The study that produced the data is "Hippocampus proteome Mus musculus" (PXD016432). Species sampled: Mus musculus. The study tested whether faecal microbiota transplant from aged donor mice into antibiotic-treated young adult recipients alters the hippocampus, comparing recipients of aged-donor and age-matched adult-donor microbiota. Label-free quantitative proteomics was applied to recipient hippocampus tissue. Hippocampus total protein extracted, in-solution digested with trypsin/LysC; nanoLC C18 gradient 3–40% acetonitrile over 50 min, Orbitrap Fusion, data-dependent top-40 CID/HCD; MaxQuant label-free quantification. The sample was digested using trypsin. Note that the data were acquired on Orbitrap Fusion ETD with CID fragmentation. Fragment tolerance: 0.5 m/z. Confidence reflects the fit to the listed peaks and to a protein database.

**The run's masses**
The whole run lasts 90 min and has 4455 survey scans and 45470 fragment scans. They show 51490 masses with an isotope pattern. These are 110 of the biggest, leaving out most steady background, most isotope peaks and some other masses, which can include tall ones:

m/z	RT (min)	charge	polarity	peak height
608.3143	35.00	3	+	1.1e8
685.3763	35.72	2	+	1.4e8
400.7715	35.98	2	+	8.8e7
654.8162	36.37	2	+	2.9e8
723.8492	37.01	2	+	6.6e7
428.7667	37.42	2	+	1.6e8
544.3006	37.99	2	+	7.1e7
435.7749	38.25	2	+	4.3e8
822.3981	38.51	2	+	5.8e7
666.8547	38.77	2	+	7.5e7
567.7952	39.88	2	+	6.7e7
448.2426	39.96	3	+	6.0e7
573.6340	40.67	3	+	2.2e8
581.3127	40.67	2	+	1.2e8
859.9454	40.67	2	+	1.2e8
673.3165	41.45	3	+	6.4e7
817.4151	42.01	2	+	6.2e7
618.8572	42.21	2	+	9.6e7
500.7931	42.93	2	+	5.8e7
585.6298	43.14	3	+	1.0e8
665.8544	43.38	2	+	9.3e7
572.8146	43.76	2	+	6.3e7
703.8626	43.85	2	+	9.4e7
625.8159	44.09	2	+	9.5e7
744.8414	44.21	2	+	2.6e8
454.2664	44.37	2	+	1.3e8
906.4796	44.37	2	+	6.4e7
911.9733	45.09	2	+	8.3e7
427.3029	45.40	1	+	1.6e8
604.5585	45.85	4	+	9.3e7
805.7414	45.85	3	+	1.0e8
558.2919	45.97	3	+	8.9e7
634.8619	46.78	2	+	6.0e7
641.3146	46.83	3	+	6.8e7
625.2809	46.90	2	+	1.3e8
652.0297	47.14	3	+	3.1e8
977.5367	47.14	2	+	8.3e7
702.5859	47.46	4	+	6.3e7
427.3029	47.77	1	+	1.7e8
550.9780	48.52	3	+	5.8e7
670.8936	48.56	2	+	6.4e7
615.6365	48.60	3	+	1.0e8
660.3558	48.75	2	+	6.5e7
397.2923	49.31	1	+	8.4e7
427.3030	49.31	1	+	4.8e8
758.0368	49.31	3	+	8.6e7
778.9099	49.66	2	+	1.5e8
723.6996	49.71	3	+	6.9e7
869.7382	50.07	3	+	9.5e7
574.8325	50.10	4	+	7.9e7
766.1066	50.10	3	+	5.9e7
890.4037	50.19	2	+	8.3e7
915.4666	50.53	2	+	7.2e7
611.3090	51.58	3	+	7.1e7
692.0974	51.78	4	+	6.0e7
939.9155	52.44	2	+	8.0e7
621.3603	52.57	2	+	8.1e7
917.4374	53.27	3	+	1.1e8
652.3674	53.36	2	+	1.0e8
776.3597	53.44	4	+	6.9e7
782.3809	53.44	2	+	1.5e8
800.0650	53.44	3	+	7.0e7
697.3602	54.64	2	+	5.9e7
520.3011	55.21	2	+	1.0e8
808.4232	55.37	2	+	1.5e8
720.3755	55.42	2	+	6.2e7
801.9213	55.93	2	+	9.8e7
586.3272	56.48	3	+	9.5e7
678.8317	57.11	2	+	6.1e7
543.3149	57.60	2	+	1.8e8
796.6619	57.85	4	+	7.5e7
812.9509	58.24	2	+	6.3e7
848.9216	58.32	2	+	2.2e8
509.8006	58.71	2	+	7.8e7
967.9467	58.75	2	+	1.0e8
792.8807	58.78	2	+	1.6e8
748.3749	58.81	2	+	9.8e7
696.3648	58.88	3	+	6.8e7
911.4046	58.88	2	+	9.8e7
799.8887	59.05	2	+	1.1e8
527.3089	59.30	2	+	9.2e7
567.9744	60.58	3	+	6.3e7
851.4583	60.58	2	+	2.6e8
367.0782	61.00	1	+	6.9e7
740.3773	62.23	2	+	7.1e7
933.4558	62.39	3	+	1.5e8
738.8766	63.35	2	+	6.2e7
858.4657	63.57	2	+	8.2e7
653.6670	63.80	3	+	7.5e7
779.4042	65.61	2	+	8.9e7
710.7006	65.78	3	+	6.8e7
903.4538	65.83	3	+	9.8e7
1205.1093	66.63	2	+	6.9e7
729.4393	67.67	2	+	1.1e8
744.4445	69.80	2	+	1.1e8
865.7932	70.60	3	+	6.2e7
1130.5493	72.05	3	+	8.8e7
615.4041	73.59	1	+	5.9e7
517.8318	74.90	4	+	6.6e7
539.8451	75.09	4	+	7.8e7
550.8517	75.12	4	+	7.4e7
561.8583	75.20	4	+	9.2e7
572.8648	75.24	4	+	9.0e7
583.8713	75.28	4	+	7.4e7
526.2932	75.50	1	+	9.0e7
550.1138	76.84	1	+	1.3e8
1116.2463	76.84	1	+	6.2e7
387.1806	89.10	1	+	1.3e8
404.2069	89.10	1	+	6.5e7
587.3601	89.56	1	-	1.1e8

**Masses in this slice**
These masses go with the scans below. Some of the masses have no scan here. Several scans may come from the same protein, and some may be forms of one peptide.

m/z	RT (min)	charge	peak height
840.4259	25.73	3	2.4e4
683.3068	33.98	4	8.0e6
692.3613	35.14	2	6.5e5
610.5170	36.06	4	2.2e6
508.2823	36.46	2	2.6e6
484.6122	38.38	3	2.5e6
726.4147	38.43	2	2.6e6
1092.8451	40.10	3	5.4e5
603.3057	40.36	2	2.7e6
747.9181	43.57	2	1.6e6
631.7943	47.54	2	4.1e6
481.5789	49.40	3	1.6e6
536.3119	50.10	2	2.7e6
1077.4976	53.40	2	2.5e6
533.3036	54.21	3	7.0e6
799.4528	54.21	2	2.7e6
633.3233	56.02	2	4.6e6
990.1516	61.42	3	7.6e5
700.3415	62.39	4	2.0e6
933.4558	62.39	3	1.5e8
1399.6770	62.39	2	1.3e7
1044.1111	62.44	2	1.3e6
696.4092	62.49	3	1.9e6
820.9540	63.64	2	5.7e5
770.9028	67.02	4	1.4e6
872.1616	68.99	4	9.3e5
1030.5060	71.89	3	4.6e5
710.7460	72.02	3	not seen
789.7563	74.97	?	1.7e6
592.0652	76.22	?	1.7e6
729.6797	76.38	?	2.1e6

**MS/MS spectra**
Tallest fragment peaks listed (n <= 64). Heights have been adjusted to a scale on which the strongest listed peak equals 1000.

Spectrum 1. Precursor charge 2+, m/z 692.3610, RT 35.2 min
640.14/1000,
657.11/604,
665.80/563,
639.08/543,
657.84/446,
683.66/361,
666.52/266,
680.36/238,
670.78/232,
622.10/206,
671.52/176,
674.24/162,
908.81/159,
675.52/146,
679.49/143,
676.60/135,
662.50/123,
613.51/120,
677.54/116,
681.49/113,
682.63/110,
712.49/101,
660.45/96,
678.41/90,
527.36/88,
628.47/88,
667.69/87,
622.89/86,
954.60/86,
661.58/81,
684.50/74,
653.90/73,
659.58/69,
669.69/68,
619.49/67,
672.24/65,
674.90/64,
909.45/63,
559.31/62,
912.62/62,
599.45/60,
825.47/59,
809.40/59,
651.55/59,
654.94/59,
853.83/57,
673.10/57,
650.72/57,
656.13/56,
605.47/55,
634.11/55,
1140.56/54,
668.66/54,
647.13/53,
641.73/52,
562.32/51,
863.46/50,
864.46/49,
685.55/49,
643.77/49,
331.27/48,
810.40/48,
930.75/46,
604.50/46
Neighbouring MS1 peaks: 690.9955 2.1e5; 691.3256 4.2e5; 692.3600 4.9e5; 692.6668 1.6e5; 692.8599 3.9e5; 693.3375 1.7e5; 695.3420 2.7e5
Best candidate: unknown

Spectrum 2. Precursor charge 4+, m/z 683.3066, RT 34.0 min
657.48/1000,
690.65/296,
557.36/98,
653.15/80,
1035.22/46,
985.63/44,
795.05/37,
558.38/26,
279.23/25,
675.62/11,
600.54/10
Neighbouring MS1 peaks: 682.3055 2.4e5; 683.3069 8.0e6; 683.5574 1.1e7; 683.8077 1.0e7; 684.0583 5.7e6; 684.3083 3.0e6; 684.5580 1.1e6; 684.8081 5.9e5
Best candidate: (cam)-YKDSAQKDDMIFEDC(cam)GNVPSEPK
Confidence: less likely
Competing matches: YKDSAQKDDM(cam)IFEDC(cam)GNVPSEPK (less likely)
The doubt is over which residue is modified.
From: Sodium/potassium-transporting ATPase subunit beta-1 (Atp1b1, P14094), if the peptide is right
Peaks accounted for, taking the likeliest candidate:
557.36  y5
279.23  y5²⁺
795.05  y21³⁺
558.38  y5 iso1

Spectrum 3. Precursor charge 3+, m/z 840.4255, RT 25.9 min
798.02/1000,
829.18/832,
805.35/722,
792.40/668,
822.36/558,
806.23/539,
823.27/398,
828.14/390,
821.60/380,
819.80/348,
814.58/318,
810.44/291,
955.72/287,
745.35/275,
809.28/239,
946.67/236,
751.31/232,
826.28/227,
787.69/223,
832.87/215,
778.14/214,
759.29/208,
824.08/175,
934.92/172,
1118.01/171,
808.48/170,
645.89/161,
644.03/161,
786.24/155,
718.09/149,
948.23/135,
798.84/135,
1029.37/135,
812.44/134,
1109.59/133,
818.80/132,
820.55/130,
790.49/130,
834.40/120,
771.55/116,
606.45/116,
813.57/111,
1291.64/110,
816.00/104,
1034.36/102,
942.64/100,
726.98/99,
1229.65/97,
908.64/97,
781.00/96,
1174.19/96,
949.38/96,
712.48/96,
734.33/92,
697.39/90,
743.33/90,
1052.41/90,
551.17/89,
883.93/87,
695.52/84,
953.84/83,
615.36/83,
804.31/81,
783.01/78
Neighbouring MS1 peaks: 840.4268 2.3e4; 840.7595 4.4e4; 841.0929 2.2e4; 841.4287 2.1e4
Best candidate: IGNPLDRDTNHGPQNHEAHLRK
Confidence: highly likely
From: Cytosolic 10-formyltetrahydrofolate dehydrogenase (Aldh1l1, Q8R0Y6)
Peaks accounted for:
1229.65  y10
644.03  y11²⁺
712.48  y12²⁺
819.80  y14²⁺
955.72  y16²⁺
1118.01  y19²⁺
645.89  b12²⁺
883.93  b16²⁺
1052.41  b19²⁺

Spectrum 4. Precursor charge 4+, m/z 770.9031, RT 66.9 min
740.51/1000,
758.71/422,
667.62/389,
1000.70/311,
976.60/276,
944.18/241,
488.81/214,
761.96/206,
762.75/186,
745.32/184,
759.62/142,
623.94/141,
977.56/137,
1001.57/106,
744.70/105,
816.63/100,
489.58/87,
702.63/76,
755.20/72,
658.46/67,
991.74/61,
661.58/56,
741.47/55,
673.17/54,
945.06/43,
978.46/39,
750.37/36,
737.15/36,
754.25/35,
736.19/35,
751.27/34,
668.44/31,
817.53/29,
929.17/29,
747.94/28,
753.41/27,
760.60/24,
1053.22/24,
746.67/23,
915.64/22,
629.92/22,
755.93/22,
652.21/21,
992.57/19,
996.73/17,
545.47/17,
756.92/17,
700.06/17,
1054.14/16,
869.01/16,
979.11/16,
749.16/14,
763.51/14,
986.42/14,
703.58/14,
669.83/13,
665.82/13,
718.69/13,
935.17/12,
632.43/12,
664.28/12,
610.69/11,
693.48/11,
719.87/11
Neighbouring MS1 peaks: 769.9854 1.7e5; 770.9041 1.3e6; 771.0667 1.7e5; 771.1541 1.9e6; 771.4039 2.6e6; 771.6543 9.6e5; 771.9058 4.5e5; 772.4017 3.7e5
Best candidate: HLEGLSEEAIM(cam)ELNLPTGIPIVYELDK
Confidence: less likely
Competing matches: (cam)-HLEGLSEEAIMELNLPTGIPIVYELDK (less likely)
The doubt is over which residue is modified.
From: Phosphoglycerate mutase 1 (Pgam1, Q9DBJ1), if the peptide is right
Peaks accounted for, taking the likeliest candidate:
667.62  y5
976.60  y8
488.81  y8²⁺
1053.22  b19²⁺
668.44  y5 iso1
977.56  y8 iso1

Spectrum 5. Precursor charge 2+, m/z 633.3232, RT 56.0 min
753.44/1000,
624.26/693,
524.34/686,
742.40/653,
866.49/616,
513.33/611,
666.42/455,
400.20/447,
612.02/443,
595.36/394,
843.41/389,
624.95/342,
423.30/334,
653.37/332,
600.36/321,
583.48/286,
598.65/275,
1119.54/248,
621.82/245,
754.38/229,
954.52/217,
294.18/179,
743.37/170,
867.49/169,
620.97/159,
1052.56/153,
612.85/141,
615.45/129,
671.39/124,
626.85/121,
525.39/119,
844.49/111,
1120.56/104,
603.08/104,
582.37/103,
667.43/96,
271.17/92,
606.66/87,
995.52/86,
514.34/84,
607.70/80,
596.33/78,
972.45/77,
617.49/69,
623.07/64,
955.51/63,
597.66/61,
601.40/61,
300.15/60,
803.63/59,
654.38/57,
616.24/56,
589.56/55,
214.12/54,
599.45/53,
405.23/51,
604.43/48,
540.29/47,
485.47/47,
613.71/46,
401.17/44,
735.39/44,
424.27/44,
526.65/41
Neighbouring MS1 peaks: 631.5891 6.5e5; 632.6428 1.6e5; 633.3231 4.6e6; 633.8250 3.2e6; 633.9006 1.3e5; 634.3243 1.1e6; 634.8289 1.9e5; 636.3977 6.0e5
Best candidate: (carb)-GLGEISAATEFK
Confidence: highly likely
From: Neural cell adhesion molecule 1 (Ncam1, P13595)
Peaks accounted for:
294.18  y2
423.30  y3
524.34  y4
595.36  y5
666.42  y6
753.44  y7
866.49  y8
995.52  y9
1052.56  y10
583.48  y11²⁺
214.12  b2
271.17  b3
400.20  b4
513.33  b5
600.36  b6
671.39  b7
742.40  b8
843.41  b9
972.45  b10
1119.54  b11
405.23  y3-H2O
735.39  y7-H2O
582.37  b6-H2O
653.37  b7-H2O
954.52  b10-H2O
485.47  a5
624.26  precursor-H2O²⁺
401.17  b4 iso1
424.27  y3 iso1
514.34  b5 iso1
525.39  y4 iso1
596.33  y5 iso1
601.40  b6 iso1
667.43  y6 iso1
743.37  b8 iso1
754.38  y7 iso1
844.49  b9 iso1
867.49  y8 iso1
1120.56  b11 iso1

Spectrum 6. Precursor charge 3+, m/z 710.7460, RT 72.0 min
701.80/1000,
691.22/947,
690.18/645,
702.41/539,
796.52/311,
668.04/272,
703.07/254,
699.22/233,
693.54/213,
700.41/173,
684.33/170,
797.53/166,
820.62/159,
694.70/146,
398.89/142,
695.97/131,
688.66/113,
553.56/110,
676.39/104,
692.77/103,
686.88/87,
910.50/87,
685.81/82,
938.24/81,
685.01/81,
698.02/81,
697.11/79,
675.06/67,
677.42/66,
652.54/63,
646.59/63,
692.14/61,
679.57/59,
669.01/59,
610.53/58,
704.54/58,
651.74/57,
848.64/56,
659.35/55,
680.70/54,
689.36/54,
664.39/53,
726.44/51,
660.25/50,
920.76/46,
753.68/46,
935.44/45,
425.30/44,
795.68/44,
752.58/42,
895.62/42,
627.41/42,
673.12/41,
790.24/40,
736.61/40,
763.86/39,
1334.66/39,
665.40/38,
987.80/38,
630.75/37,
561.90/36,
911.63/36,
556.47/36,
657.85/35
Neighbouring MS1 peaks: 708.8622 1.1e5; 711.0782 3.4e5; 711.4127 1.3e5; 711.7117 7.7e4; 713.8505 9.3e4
Best candidate: (carb)-LVNQEVLADPLVPPQLTIK
Confidence: highly likely
From: NADH-ubiquinone oxidoreductase 75 kDa subunit, mitochondrial (Ndufs1, Q91VD9)
Peaks accounted for:
699.22  y6
796.52  y7
398.89  y7²⁺
895.62  y8
553.56  y10²⁺
646.59  y12²⁺
703.07  y13²⁺
752.58  y14²⁺
938.24  y17²⁺
987.80  y18²⁺
627.41  b5
726.44  b6
910.50  b8
561.90  b10²⁺
1334.66  b12
668.04  b12²⁺
797.53  y7 iso1
911.63  b8 iso1

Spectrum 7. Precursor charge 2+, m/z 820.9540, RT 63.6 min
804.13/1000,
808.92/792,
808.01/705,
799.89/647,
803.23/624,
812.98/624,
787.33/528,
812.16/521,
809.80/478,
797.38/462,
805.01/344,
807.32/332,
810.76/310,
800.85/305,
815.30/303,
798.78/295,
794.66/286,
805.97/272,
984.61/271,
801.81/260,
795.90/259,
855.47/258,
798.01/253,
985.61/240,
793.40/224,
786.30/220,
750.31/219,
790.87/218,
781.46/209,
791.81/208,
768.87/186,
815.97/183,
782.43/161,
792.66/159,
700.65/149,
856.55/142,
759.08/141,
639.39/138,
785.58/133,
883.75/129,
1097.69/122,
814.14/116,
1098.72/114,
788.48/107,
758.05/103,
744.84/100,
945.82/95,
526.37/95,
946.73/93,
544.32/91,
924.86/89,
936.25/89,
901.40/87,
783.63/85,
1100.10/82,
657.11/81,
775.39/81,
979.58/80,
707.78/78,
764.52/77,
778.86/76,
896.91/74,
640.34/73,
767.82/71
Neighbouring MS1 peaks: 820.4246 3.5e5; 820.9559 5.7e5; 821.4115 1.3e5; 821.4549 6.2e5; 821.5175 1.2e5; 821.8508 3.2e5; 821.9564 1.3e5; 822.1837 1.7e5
Best candidate: (carb)-VVSNTIEPLTLFHK
Confidence: less likely
From: Microtubule-associated protein 1A (Map1a, Q9QYR6), if the peptide is right
Peaks accounted for:
855.47  y7
984.61  y8
786.30  b7
639.39  b6-H2O
979.58  b9-NH3
526.37  b5-H2O or y4-H2O
544.32  y4 or b5
657.11  y11²⁺ or b6
1097.69  y9 or b10
812.16  precursor-H2O²⁺
856.55  y7 iso1

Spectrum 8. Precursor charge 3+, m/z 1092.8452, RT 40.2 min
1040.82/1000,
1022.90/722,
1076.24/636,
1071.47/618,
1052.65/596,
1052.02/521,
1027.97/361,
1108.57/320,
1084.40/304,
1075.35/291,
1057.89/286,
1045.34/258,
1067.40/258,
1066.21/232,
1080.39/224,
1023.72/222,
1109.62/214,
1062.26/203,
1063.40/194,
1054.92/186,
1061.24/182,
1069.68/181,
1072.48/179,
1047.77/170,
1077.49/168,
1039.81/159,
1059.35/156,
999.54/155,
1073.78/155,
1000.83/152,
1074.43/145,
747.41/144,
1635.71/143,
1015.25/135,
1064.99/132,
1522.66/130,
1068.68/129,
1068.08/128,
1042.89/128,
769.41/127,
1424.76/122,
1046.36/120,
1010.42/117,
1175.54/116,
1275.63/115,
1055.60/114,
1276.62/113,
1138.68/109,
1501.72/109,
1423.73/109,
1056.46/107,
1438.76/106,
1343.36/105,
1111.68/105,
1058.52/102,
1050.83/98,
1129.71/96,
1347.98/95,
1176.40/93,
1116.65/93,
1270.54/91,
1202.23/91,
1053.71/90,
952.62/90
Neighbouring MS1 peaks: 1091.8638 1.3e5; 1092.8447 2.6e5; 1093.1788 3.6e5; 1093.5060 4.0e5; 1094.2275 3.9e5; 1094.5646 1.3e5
Best candidate: AYQETSGHLESGYVISGTC(cam)QPSEGNLVHQK
Confidence: highly likely
From: Isoform 4 of Microtubule-associated protein 4 (Map4, P27546-4) (or a close relative)
Peaks accounted for:
1108.57  y10
1202.23  y22²⁺
1116.65  b10
1423.73  b13
1522.66  b14
1635.71  b15
1501.72  b28²⁺
1076.24  b20-H2O²⁺
1270.54  y23²⁺ or b24²⁺
1109.62  y10 iso1

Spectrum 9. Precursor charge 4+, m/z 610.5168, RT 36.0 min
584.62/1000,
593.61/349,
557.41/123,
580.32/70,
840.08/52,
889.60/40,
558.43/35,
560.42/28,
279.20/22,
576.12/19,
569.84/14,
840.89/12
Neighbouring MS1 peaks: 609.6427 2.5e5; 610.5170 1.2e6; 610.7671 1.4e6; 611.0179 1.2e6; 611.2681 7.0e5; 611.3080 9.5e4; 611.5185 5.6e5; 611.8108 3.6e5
Best candidate: (cam)-DSAQKDDMIFEDC(cam)GNVPSEPK
Confidence: less likely
Competing matches: DSAQKDDMIFED(cam)C(cam)GNVPSEPK (less likely); DSAQKDDM(cam)IFEDC(cam)GNVPSEPK (less likely)
The doubt is over which residue is modified.
From: Sodium/potassium-transporting ATPase subunit beta-1 (Atp1b1, P14094), if the peptide is right
Peaks accounted for, taking the likeliest candidate:
557.41  y5
279.20  y5²⁺
558.43  y5 iso1

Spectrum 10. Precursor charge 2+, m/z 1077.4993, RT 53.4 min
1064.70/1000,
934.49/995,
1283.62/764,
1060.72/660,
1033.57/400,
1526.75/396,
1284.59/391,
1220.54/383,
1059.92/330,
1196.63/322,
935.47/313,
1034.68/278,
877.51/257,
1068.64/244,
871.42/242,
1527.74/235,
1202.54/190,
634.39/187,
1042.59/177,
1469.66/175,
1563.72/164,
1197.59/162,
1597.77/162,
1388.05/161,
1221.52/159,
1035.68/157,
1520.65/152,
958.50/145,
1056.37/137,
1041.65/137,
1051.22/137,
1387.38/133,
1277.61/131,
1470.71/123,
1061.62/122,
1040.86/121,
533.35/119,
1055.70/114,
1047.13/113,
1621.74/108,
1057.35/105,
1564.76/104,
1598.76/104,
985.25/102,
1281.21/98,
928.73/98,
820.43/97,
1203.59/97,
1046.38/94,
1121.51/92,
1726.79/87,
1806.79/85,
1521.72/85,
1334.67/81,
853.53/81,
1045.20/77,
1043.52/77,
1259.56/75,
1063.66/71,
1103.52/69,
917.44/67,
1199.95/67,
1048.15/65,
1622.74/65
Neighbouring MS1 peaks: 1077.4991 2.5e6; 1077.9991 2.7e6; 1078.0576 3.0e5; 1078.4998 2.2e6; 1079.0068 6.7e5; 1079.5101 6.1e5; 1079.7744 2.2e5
Best candidate: GQIEEAGWSYVGGWTGQGGSK
Confidence: almost certain
From: ATP-dependent 6-phosphofructokinase, muscle type (Pfkm, P47857)
Peaks accounted for:
533.35  y6
634.39  y7
820.43  y8
877.51  y9
934.49  y10
1033.57  y11
1196.63  y12
1283.62  y13
1469.66  y14
1526.75  y15
1597.77  y16
1726.79  y17
928.73  y18²⁺
985.25  y19²⁺
871.42  b8
958.50  b9
1121.51  b10
1220.54  b11
1277.61  b12
1334.67  b13
1520.65  b14
1621.74  b15
1806.79  b17
917.44  y10-NH3
853.53  b8-H2O
1103.52  b10-H2O
1202.54  b11-H2O
1259.56  b12-H2O
1068.64  precursor-H2O²⁺
935.47  y10 iso1
1034.68  y11 iso1
1197.59  y12 iso1
1221.52  b11 iso1
1284.59  y13 iso1
1470.71  y14 iso1
1521.72  b14 iso1
1527.74  y15 iso1
1598.76  y16 iso1
1622.74  b15 iso1

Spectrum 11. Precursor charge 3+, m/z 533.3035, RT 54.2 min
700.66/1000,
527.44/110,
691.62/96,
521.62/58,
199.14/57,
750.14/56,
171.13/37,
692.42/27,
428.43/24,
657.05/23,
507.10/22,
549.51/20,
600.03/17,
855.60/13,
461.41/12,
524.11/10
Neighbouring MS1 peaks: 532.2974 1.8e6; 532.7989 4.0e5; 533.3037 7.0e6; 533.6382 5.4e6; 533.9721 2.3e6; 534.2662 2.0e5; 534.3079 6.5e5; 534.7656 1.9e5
Best candidate: VVSNTIEPLTLFHK
Confidence: highly likely
From: Microtubule-associated protein 1A (Map1a, Q9QYR6)
Peaks accounted for:
855.60  y7
428.43  y7²⁺
549.51  y9²⁺
657.05  y11²⁺
700.66  y12²⁺
750.14  y13²⁺
199.14  b2
691.62  y12-H2O²⁺
171.13  a2

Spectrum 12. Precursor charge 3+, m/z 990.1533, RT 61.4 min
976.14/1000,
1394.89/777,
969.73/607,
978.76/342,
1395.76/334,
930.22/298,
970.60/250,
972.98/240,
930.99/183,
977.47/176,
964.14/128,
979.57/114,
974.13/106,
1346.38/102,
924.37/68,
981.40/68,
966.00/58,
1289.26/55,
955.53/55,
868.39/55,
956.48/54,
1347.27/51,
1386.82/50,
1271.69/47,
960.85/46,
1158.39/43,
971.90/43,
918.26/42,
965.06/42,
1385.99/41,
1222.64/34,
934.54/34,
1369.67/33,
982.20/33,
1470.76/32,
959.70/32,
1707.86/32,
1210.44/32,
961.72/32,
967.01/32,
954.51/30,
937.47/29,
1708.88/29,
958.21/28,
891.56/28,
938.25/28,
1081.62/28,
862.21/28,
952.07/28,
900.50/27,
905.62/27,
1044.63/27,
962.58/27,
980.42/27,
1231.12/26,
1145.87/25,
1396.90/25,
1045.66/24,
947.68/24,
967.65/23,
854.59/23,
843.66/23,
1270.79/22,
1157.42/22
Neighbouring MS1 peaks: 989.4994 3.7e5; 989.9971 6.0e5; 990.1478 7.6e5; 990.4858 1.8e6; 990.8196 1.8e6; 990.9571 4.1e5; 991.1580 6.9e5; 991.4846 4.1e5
Best candidate: (carb)-HPNGTQETILLNHTFNETQIEWFR
Confidence: highly likely
From: Aconitate hydratase, mitochondrial (Aco2, Q99KI0)
Peaks accounted for:
1222.64  y9
1369.67  y10
1470.76  y11
1081.62  y17²⁺
1289.26  y21²⁺
1346.38  y22²⁺
1394.89  y23²⁺
930.22  y23³⁺
1231.12  b21²⁺

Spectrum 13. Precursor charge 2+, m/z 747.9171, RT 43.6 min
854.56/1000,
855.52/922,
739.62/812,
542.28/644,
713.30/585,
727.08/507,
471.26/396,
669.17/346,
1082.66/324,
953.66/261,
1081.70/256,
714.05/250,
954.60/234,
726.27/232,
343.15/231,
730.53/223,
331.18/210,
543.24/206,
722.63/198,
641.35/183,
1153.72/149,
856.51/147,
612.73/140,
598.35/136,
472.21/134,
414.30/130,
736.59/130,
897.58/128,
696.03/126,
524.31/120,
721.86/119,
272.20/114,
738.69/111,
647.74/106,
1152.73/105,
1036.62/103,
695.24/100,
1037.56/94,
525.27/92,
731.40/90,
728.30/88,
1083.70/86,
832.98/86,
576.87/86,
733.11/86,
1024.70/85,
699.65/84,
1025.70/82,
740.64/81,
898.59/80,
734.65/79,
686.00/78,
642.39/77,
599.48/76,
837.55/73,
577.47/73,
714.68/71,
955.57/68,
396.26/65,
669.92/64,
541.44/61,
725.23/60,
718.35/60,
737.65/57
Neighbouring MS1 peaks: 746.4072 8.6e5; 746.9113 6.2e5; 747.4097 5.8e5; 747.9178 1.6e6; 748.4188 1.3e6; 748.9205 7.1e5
Best candidate: (carb)-DLAAGAVPANLKPSK
Confidence: highly likely
From: Microtubule-associated protein 1A (Map1a, Q9QYR6)
Peaks accounted for:
331.18  y3
854.56  y8
953.66  y9
1024.70  y10
1081.70  y11
541.44  y11²⁺
1152.73  y12
576.87  y12²⁺
669.17  y14²⁺
272.20  b2
343.15  b3
414.30  b4
471.26  b5
542.28  b6
641.35  b7
1036.62  b11
837.55  y8-NH3
396.26  b4-H2O
524.31  b6-H2O
472.21  b5 iso1
543.24  b6 iso1
642.39  b7 iso1

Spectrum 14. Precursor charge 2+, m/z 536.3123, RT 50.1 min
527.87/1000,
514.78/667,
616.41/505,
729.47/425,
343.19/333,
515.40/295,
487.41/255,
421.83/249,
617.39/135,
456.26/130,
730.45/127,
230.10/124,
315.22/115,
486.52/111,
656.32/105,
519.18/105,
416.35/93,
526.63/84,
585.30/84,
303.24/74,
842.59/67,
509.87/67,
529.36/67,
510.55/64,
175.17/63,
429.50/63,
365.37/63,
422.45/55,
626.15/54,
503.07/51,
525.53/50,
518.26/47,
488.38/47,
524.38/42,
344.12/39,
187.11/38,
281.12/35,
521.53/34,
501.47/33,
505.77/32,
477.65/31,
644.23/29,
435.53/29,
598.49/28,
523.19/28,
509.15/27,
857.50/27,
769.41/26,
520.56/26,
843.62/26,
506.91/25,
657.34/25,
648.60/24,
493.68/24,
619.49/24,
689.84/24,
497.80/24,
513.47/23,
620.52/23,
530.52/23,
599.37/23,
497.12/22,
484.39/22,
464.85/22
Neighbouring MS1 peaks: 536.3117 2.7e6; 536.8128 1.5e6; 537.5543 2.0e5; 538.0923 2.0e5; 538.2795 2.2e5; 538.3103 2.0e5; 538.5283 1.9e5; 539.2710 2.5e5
Best candidate: DVKIEALQR
Confidence: almost certain
From: Golgb1 protein (Golgb1, B2RWW2)
Peaks accounted for:
175.17  y1
303.24  y2
416.35  y3
487.41  y4
616.41  y5
729.47  y6
857.50  y7
343.19  b3
456.26  b4
585.30  b5
656.32  b6
769.41  b7
187.11  a2
315.22  a3
488.38  y4 iso1
617.39  y5 iso1
657.34  b6 iso1
730.45  y6 iso1

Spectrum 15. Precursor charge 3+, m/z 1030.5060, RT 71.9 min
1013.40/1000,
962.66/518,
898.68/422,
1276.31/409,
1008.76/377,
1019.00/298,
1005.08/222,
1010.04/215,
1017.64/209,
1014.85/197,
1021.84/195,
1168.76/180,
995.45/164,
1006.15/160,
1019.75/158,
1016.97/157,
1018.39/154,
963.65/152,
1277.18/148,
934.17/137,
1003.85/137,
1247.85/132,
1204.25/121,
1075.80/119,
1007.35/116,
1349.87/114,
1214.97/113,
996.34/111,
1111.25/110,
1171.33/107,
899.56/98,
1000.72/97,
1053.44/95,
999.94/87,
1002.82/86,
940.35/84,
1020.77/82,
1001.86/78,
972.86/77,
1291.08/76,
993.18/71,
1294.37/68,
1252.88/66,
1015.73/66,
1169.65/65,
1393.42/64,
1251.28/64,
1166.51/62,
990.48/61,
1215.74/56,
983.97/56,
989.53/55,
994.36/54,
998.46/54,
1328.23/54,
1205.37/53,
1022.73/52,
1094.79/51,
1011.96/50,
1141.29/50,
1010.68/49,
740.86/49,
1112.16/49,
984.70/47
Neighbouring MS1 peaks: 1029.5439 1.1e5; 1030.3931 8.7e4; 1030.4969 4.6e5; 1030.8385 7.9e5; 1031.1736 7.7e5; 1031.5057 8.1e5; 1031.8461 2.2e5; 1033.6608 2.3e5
Best candidate: (ac)-MMSFGSADALLGAPFAPLHGGGSLHYSLSR
Confidence: almost certain
From: Neurofilament heavy polypeptide (Nefh, P19246)
Peaks accounted for:
898.68  y17²⁺
934.17  y18²⁺
1019.00  y20²⁺
1075.80  y21²⁺
1111.25  y22²⁺
1168.76  y23²⁺
1204.25  y24²⁺
1247.85  y25²⁺
1276.31  y26²⁺
1349.87  y27²⁺
1393.42  y28²⁺
940.35  b9
1053.44  b10
1166.51  b11
962.66  y19²⁺ or y8

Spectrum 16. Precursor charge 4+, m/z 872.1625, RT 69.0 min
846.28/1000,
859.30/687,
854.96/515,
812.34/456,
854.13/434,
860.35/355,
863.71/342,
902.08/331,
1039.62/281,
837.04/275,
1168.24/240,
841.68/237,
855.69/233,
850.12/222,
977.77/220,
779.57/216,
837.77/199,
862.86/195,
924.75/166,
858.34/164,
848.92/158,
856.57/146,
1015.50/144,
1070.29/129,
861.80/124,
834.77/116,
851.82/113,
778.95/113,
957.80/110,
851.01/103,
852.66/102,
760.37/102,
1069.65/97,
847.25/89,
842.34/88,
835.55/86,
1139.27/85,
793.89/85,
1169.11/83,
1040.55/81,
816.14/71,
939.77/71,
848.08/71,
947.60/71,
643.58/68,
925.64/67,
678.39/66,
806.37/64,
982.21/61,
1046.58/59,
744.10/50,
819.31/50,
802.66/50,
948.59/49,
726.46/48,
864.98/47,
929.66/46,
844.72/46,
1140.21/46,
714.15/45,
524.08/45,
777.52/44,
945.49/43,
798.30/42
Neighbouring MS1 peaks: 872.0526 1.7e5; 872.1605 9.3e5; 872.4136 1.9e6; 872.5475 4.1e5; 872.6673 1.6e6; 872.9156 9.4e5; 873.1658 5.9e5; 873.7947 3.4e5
Best candidate: SSYLNIVGLVGSIDNDFC(cam)GTDM(cam)TIGTDSALHR
Confidence: less likely
Competing matches: SSYLNIVGLVGSIDNDFC(cam)GTD(cam)MTIGTDSALHR (less likely)
The doubt is over which residue is modified.
From: ATP-dependent 6-phosphofructokinase, muscle type (Pfkm, P47857), if the peptide is right
Peaks accounted for, taking the likeliest candidate:
846.28  y15²⁺
678.39  b6
777.52  b7
947.60  b9
1046.58  b10
977.77  y17²⁺ or b18²⁺
948.59  b9 iso1

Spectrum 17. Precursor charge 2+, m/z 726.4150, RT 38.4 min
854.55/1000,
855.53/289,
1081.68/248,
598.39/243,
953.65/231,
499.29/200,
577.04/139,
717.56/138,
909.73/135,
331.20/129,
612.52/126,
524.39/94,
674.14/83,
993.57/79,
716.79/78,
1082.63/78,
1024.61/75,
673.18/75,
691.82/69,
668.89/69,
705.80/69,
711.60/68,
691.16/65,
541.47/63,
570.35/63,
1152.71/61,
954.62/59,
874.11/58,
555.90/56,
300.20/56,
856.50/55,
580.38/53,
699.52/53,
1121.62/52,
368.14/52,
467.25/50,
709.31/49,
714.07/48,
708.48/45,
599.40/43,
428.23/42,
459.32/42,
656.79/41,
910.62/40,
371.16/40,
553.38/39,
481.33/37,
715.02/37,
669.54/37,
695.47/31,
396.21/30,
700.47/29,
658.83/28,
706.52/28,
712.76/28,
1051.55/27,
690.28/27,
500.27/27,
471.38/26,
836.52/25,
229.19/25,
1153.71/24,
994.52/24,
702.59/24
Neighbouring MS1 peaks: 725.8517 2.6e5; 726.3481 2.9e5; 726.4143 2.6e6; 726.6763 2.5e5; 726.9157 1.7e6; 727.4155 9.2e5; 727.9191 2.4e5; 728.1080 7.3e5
Compared with scan 13, the neutral mass is about 43.00 Da lighter. The peaks in common include scan 13's y3, y8, y9, y10, y11, y12, y12²⁺ and y14²⁺. Moved by the same mass: that scan's b2 to 229.19, b3 to 300.20, b4 to 371.16, b5 to 428.23, b6 to 499.29.
Best candidate: DLAAGAVPANLKPSK
Confidence: almost certain
From: Microtubule-associated protein 1A (Map1a, Q9QYR6)
Peaks accounted for:
331.20  y3
459.32  y4
854.55  y8
953.65  y9
1024.61  y10
1081.68  y11
1152.71  y12
577.04  y12²⁺
612.52  y13²⁺
668.89  y14²⁺
229.19  b2
300.20  b3
371.16  b4
428.23  b5
499.29  b6
598.39  b7
695.47  b8
993.57  b11
1121.62  b12
836.52  y8-H2O
481.33  b6-H2O
580.38  b7-H2O
471.38  a6
570.35  a7
717.56  precursor-H2O²⁺
500.27  b6 iso1
599.40  b7 iso1
855.53  y8 iso1
954.62  y9 iso1
994.52  b11 iso1
1082.63  y11 iso1
1153.71  y12 iso1

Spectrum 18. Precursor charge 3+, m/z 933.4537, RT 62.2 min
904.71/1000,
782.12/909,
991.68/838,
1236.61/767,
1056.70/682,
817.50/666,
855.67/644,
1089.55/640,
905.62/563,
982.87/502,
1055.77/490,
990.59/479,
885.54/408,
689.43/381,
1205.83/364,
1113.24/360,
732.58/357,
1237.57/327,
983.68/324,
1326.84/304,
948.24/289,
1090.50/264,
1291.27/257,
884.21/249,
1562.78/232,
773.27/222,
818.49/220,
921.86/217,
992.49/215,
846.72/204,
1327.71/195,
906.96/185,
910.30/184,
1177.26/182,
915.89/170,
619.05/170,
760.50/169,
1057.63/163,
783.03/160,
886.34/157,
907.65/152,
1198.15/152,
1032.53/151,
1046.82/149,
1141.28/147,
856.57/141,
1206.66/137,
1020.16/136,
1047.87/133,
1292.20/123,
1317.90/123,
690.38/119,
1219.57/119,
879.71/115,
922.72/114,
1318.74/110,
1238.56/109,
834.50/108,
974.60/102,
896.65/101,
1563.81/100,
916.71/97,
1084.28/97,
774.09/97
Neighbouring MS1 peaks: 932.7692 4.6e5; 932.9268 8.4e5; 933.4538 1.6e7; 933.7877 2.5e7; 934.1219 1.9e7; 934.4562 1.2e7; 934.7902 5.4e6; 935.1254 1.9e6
Best candidate: SGPFGQIFRPDNFVFGQSGAGNNWAK
Confidence: almost certain
From: Tubulin beta-4B chain (Tubb4b, P68372) (or a close relative)
Peaks accounted for:
689.43  y6
760.50  y7
817.50  y8
1032.53  y10
1089.55  y11
1236.61  y12
619.05  y12²⁺
1056.70  y19²⁺
1113.24  y20²⁺
1177.26  y21²⁺
1205.83  y22²⁺
885.54  y24³⁺
834.50  b8
990.59  b9
732.58  b13²⁺
1562.78  b14
782.12  b14²⁺
855.67  b15²⁺
884.21  b16²⁺
948.24  b17²⁺
991.68  b18²⁺
1020.16  b19²⁺
1055.77  b20²⁺
1084.28  b21²⁺
1141.28  b22²⁺
1198.15  b23²⁺
1291.27  b24²⁺
1326.84  b25²⁺
1219.57  y12-NH3
1317.90  b25-H2O²⁺
982.87  y18²⁺ or b18-H2O²⁺
690.38  y6 iso1
818.49  y8 iso1
1090.50  y11 iso1
1237.57  y12 iso1
1563.81  b14 iso1

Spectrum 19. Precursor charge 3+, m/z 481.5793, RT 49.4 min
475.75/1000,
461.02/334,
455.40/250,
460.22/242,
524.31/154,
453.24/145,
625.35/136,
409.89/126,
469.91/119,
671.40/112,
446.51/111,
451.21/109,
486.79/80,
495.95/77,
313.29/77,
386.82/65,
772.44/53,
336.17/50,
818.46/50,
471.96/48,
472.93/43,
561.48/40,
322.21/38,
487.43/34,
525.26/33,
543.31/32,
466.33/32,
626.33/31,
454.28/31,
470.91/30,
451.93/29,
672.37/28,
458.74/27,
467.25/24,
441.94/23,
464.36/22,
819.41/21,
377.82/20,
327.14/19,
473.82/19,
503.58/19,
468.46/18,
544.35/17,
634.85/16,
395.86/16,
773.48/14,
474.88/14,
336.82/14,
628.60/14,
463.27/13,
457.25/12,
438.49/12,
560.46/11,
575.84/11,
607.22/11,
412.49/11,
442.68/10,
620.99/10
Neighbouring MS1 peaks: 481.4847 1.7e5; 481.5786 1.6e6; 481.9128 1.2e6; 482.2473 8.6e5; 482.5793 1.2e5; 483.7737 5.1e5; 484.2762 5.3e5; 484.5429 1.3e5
Best candidate: (cam)-RISEQFTAMFR
Confidence: more likely than not
From: Tubulin beta-4B chain (Tubb4b, P68372) (or a close relative), if the peptide is right
Peaks accounted for:
322.21  y2
453.24  y3
524.31  y4
625.35  y5
313.29  y5²⁺
772.44  y6
386.82  y6²⁺
543.31  b4
671.40  b5
336.17  b5²⁺
818.46  b6
409.89  b6²⁺
460.22  b7²⁺
495.95  b8²⁺
561.48  b9²⁺
451.21  y7²⁺ or b7-H2O²⁺
475.75  precursor-H2O³⁺
454.28  y3 iso1
626.33  y5 iso1
672.37  b5 iso1
773.48  y6 iso1
819.41  b6 iso1

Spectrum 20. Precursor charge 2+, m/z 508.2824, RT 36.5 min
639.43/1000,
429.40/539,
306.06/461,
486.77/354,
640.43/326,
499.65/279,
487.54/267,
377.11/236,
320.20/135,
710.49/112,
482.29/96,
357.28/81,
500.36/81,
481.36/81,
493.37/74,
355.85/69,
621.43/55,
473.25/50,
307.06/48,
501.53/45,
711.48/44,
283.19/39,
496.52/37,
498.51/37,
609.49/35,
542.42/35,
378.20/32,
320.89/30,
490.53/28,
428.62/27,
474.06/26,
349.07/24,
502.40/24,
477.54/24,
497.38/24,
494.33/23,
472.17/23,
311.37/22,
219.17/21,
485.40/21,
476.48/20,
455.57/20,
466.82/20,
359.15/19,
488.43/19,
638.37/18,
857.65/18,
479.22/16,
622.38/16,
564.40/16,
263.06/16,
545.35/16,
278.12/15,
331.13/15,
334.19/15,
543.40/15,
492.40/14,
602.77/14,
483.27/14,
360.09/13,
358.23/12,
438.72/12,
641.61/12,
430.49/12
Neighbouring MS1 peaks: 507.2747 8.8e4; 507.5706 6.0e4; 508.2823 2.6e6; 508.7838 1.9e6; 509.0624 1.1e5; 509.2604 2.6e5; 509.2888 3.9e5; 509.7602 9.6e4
Best candidate: (carb)-DFAPGKPLK
Confidence: more likely than not
From: Aconitate hydratase, mitochondrial (Aco2, Q99KI0), if the peptide is right
Peaks accounted for:
357.28  y3
485.40  y4
542.42  y5
639.43  y6
320.20  y6²⁺
710.49  y7
355.85  y7²⁺
429.40  y8²⁺
306.06  b2
377.11  b3
621.43  y6-H2O
349.07  a3
358.23  y3 iso1
378.20  b3 iso1
543.40  y5 iso1
640.43  y6 iso1
711.48  y7 iso1

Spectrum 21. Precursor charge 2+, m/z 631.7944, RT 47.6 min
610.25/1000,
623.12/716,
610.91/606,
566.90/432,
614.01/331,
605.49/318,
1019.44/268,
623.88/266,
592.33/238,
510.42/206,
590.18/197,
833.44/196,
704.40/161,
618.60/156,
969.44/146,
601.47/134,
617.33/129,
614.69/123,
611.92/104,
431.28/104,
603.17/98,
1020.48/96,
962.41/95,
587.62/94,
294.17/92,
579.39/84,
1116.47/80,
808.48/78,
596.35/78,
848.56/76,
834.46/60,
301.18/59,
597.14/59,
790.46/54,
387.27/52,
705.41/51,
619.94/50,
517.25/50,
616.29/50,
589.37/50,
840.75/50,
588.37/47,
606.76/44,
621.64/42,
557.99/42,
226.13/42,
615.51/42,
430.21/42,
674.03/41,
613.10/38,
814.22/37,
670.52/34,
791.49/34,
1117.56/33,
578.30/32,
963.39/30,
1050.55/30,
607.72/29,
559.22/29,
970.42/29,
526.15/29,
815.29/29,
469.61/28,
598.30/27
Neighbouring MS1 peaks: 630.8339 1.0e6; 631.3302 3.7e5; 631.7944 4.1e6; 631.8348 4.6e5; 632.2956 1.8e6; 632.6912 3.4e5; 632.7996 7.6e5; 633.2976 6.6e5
Best candidate: (carb)-SLGEESWHFK
Confidence: highly likely
From: Neural cell adhesion molecule 1 (Ncam1, P13595)
Peaks accounted for:
294.17  y2
431.28  y3
617.33  y4
704.40  y5
833.44  y6
962.41  y7
1019.44  y8
510.42  y8²⁺
566.90  y9²⁺
301.18  b3
430.21  b4
969.44  b8
1116.47  b9
226.13  b2-H2O
623.12  precursor-H2O²⁺
705.41  y5 iso1
834.46  y6 iso1
963.39  y7 iso1
970.42  b8 iso1
1020.48  y8 iso1
1117.56  b9 iso1

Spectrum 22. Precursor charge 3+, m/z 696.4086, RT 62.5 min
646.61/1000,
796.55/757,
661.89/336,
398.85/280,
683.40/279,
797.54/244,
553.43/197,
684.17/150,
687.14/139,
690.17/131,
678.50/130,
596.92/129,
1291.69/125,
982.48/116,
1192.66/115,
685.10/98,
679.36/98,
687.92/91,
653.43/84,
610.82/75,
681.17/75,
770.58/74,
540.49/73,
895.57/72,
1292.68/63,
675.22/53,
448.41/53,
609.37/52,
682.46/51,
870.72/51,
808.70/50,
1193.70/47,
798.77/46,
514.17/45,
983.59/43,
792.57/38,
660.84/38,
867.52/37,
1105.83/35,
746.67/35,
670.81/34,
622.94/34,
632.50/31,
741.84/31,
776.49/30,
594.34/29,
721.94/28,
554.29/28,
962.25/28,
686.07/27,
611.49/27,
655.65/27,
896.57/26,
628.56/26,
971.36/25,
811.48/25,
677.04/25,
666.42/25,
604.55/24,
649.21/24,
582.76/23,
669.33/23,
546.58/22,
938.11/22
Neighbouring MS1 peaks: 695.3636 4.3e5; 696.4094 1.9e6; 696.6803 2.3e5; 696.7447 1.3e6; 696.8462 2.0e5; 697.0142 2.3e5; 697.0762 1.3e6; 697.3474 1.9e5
Relative to scan 6, this peptide measures about 43.01 Da lighter. The peaks in common include scan 6's y8, y10²⁺ and y17²⁺. Shifted by that mass, divided by the ion's charge: that scan's b6 to 683.40, b8 to 867.52, b10²⁺ to 540.49.
Best candidate: LVNQEVLADPLVPPQLTIK
Confidence: highly likely
From: NADH-ubiquinone oxidoreductase 75 kDa subunit, mitochondrial (Ndufs1, Q91VD9)
Peaks accounted for:
895.57  y8
1105.83  y10
553.43  y10²⁺
610.82  y11²⁺
938.11  y17²⁺
683.40  b6
867.52  b8
982.48  b9
540.49  b10²⁺
1192.66  b11
596.92  b11²⁺
682.46  y6-NH3
666.42  b6-NH3
398.85  y7²⁺ or b7²⁺
646.61  y12²⁺ or b12²⁺
796.55  y7 or b7
1291.69  b12 or y12
896.57  y8 iso1
983.59  b9 iso1
1193.70  b11 iso1

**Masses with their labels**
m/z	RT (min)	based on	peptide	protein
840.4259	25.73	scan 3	IGNPLDRDTNHGPQNHEAHLRK	Aldh1l1
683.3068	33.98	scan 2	(cam)-YKDSAQKDDMIFEDC(cam)GNVPSEPK (only a guess)	Atp1b1, if the peptide is right
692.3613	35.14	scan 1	unknown	-
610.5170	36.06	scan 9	(cam)-DSAQKDDMIFEDC(cam)GNVPSEPK (only a guess)	Atp1b1, if the peptide is right
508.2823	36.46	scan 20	(carb)-DFAPGKPLK (uncertain)	Aco2, if the peptide is right
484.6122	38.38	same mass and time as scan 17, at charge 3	DLAAGAVPANLKPSK	Map1a
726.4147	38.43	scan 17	DLAAGAVPANLKPSK	Map1a
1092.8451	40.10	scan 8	AYQETSGHLESGYVISGTC(cam)QPSEGNLVHQK	Map4 (or a close relative)
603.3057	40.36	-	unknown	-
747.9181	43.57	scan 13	(carb)-DLAAGAVPANLKPSK	Map1a
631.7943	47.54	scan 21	(carb)-SLGEESWHFK	Ncam1
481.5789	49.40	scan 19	(cam)-RISEQFTAMFR (uncertain)	Tubb4b (or a close relative), if the peptide is right
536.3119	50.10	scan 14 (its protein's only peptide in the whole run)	DVKIEALQR	Golgb1 (rests on one peptide)
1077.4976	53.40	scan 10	GQIEEAGWSYVGGWTGQGGSK	Pfkm
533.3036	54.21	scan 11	VVSNTIEPLTLFHK	Map1a
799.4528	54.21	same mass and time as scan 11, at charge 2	VVSNTIEPLTLFHK	Map1a
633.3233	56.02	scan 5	(carb)-GLGEISAATEFK	Ncam1
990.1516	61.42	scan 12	(carb)-HPNGTQETILLNHTFNETQIEWFR	Aco2
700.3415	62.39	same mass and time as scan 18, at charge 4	SGPFGQIFRPDNFVFGQSGAGNNWAK	Tubb4b (or a close relative)
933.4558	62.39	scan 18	SGPFGQIFRPDNFVFGQSGAGNNWAK	Tubb4b (or a close relative)
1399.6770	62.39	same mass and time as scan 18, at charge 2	SGPFGQIFRPDNFVFGQSGAGNNWAK	Tubb4b (or a close relative)
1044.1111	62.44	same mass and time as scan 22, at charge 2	LVNQEVLADPLVPPQLTIK	Ndufs1
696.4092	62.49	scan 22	LVNQEVLADPLVPPQLTIK	Ndufs1
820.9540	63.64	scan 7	(carb)-VVSNTIEPLTLFHK (only a guess)	Map1a, if the peptide is right
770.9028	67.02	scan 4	HLEGLSEEAIM(cam)ELNLPTGIPIVYELDK (only a guess)	Pgam1, if the peptide is right
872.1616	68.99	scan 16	SSYLNIVGLVGSIDNDFC(cam)GTDM(cam)TIGTDSALHR (only a guess)	Pfkm, if the peptide is right
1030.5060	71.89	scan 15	(ac)-MMSFGSADALLGAPFAPLHGGGSLHYSLSR	Nefh
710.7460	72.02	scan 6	(carb)-LVNQEVLADPLVPPQLTIK	Ndufs1
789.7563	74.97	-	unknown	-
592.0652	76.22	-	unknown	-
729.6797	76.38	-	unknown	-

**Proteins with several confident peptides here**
- Scans 5 and 21: 2 peptides of Neural cell adhesion molecule 1 (Ncam1, P13595). These scans cover residues 540-549 and 584-595 of its 1115 residues.
- Scans 11, 13 and 17: 2 peptides of Microtubule-associated protein 1A (Map1a, Q9QYR6). These scans cover residues 179-192 and 298-312 of its 2776 residues. Scan 7 may belong here too.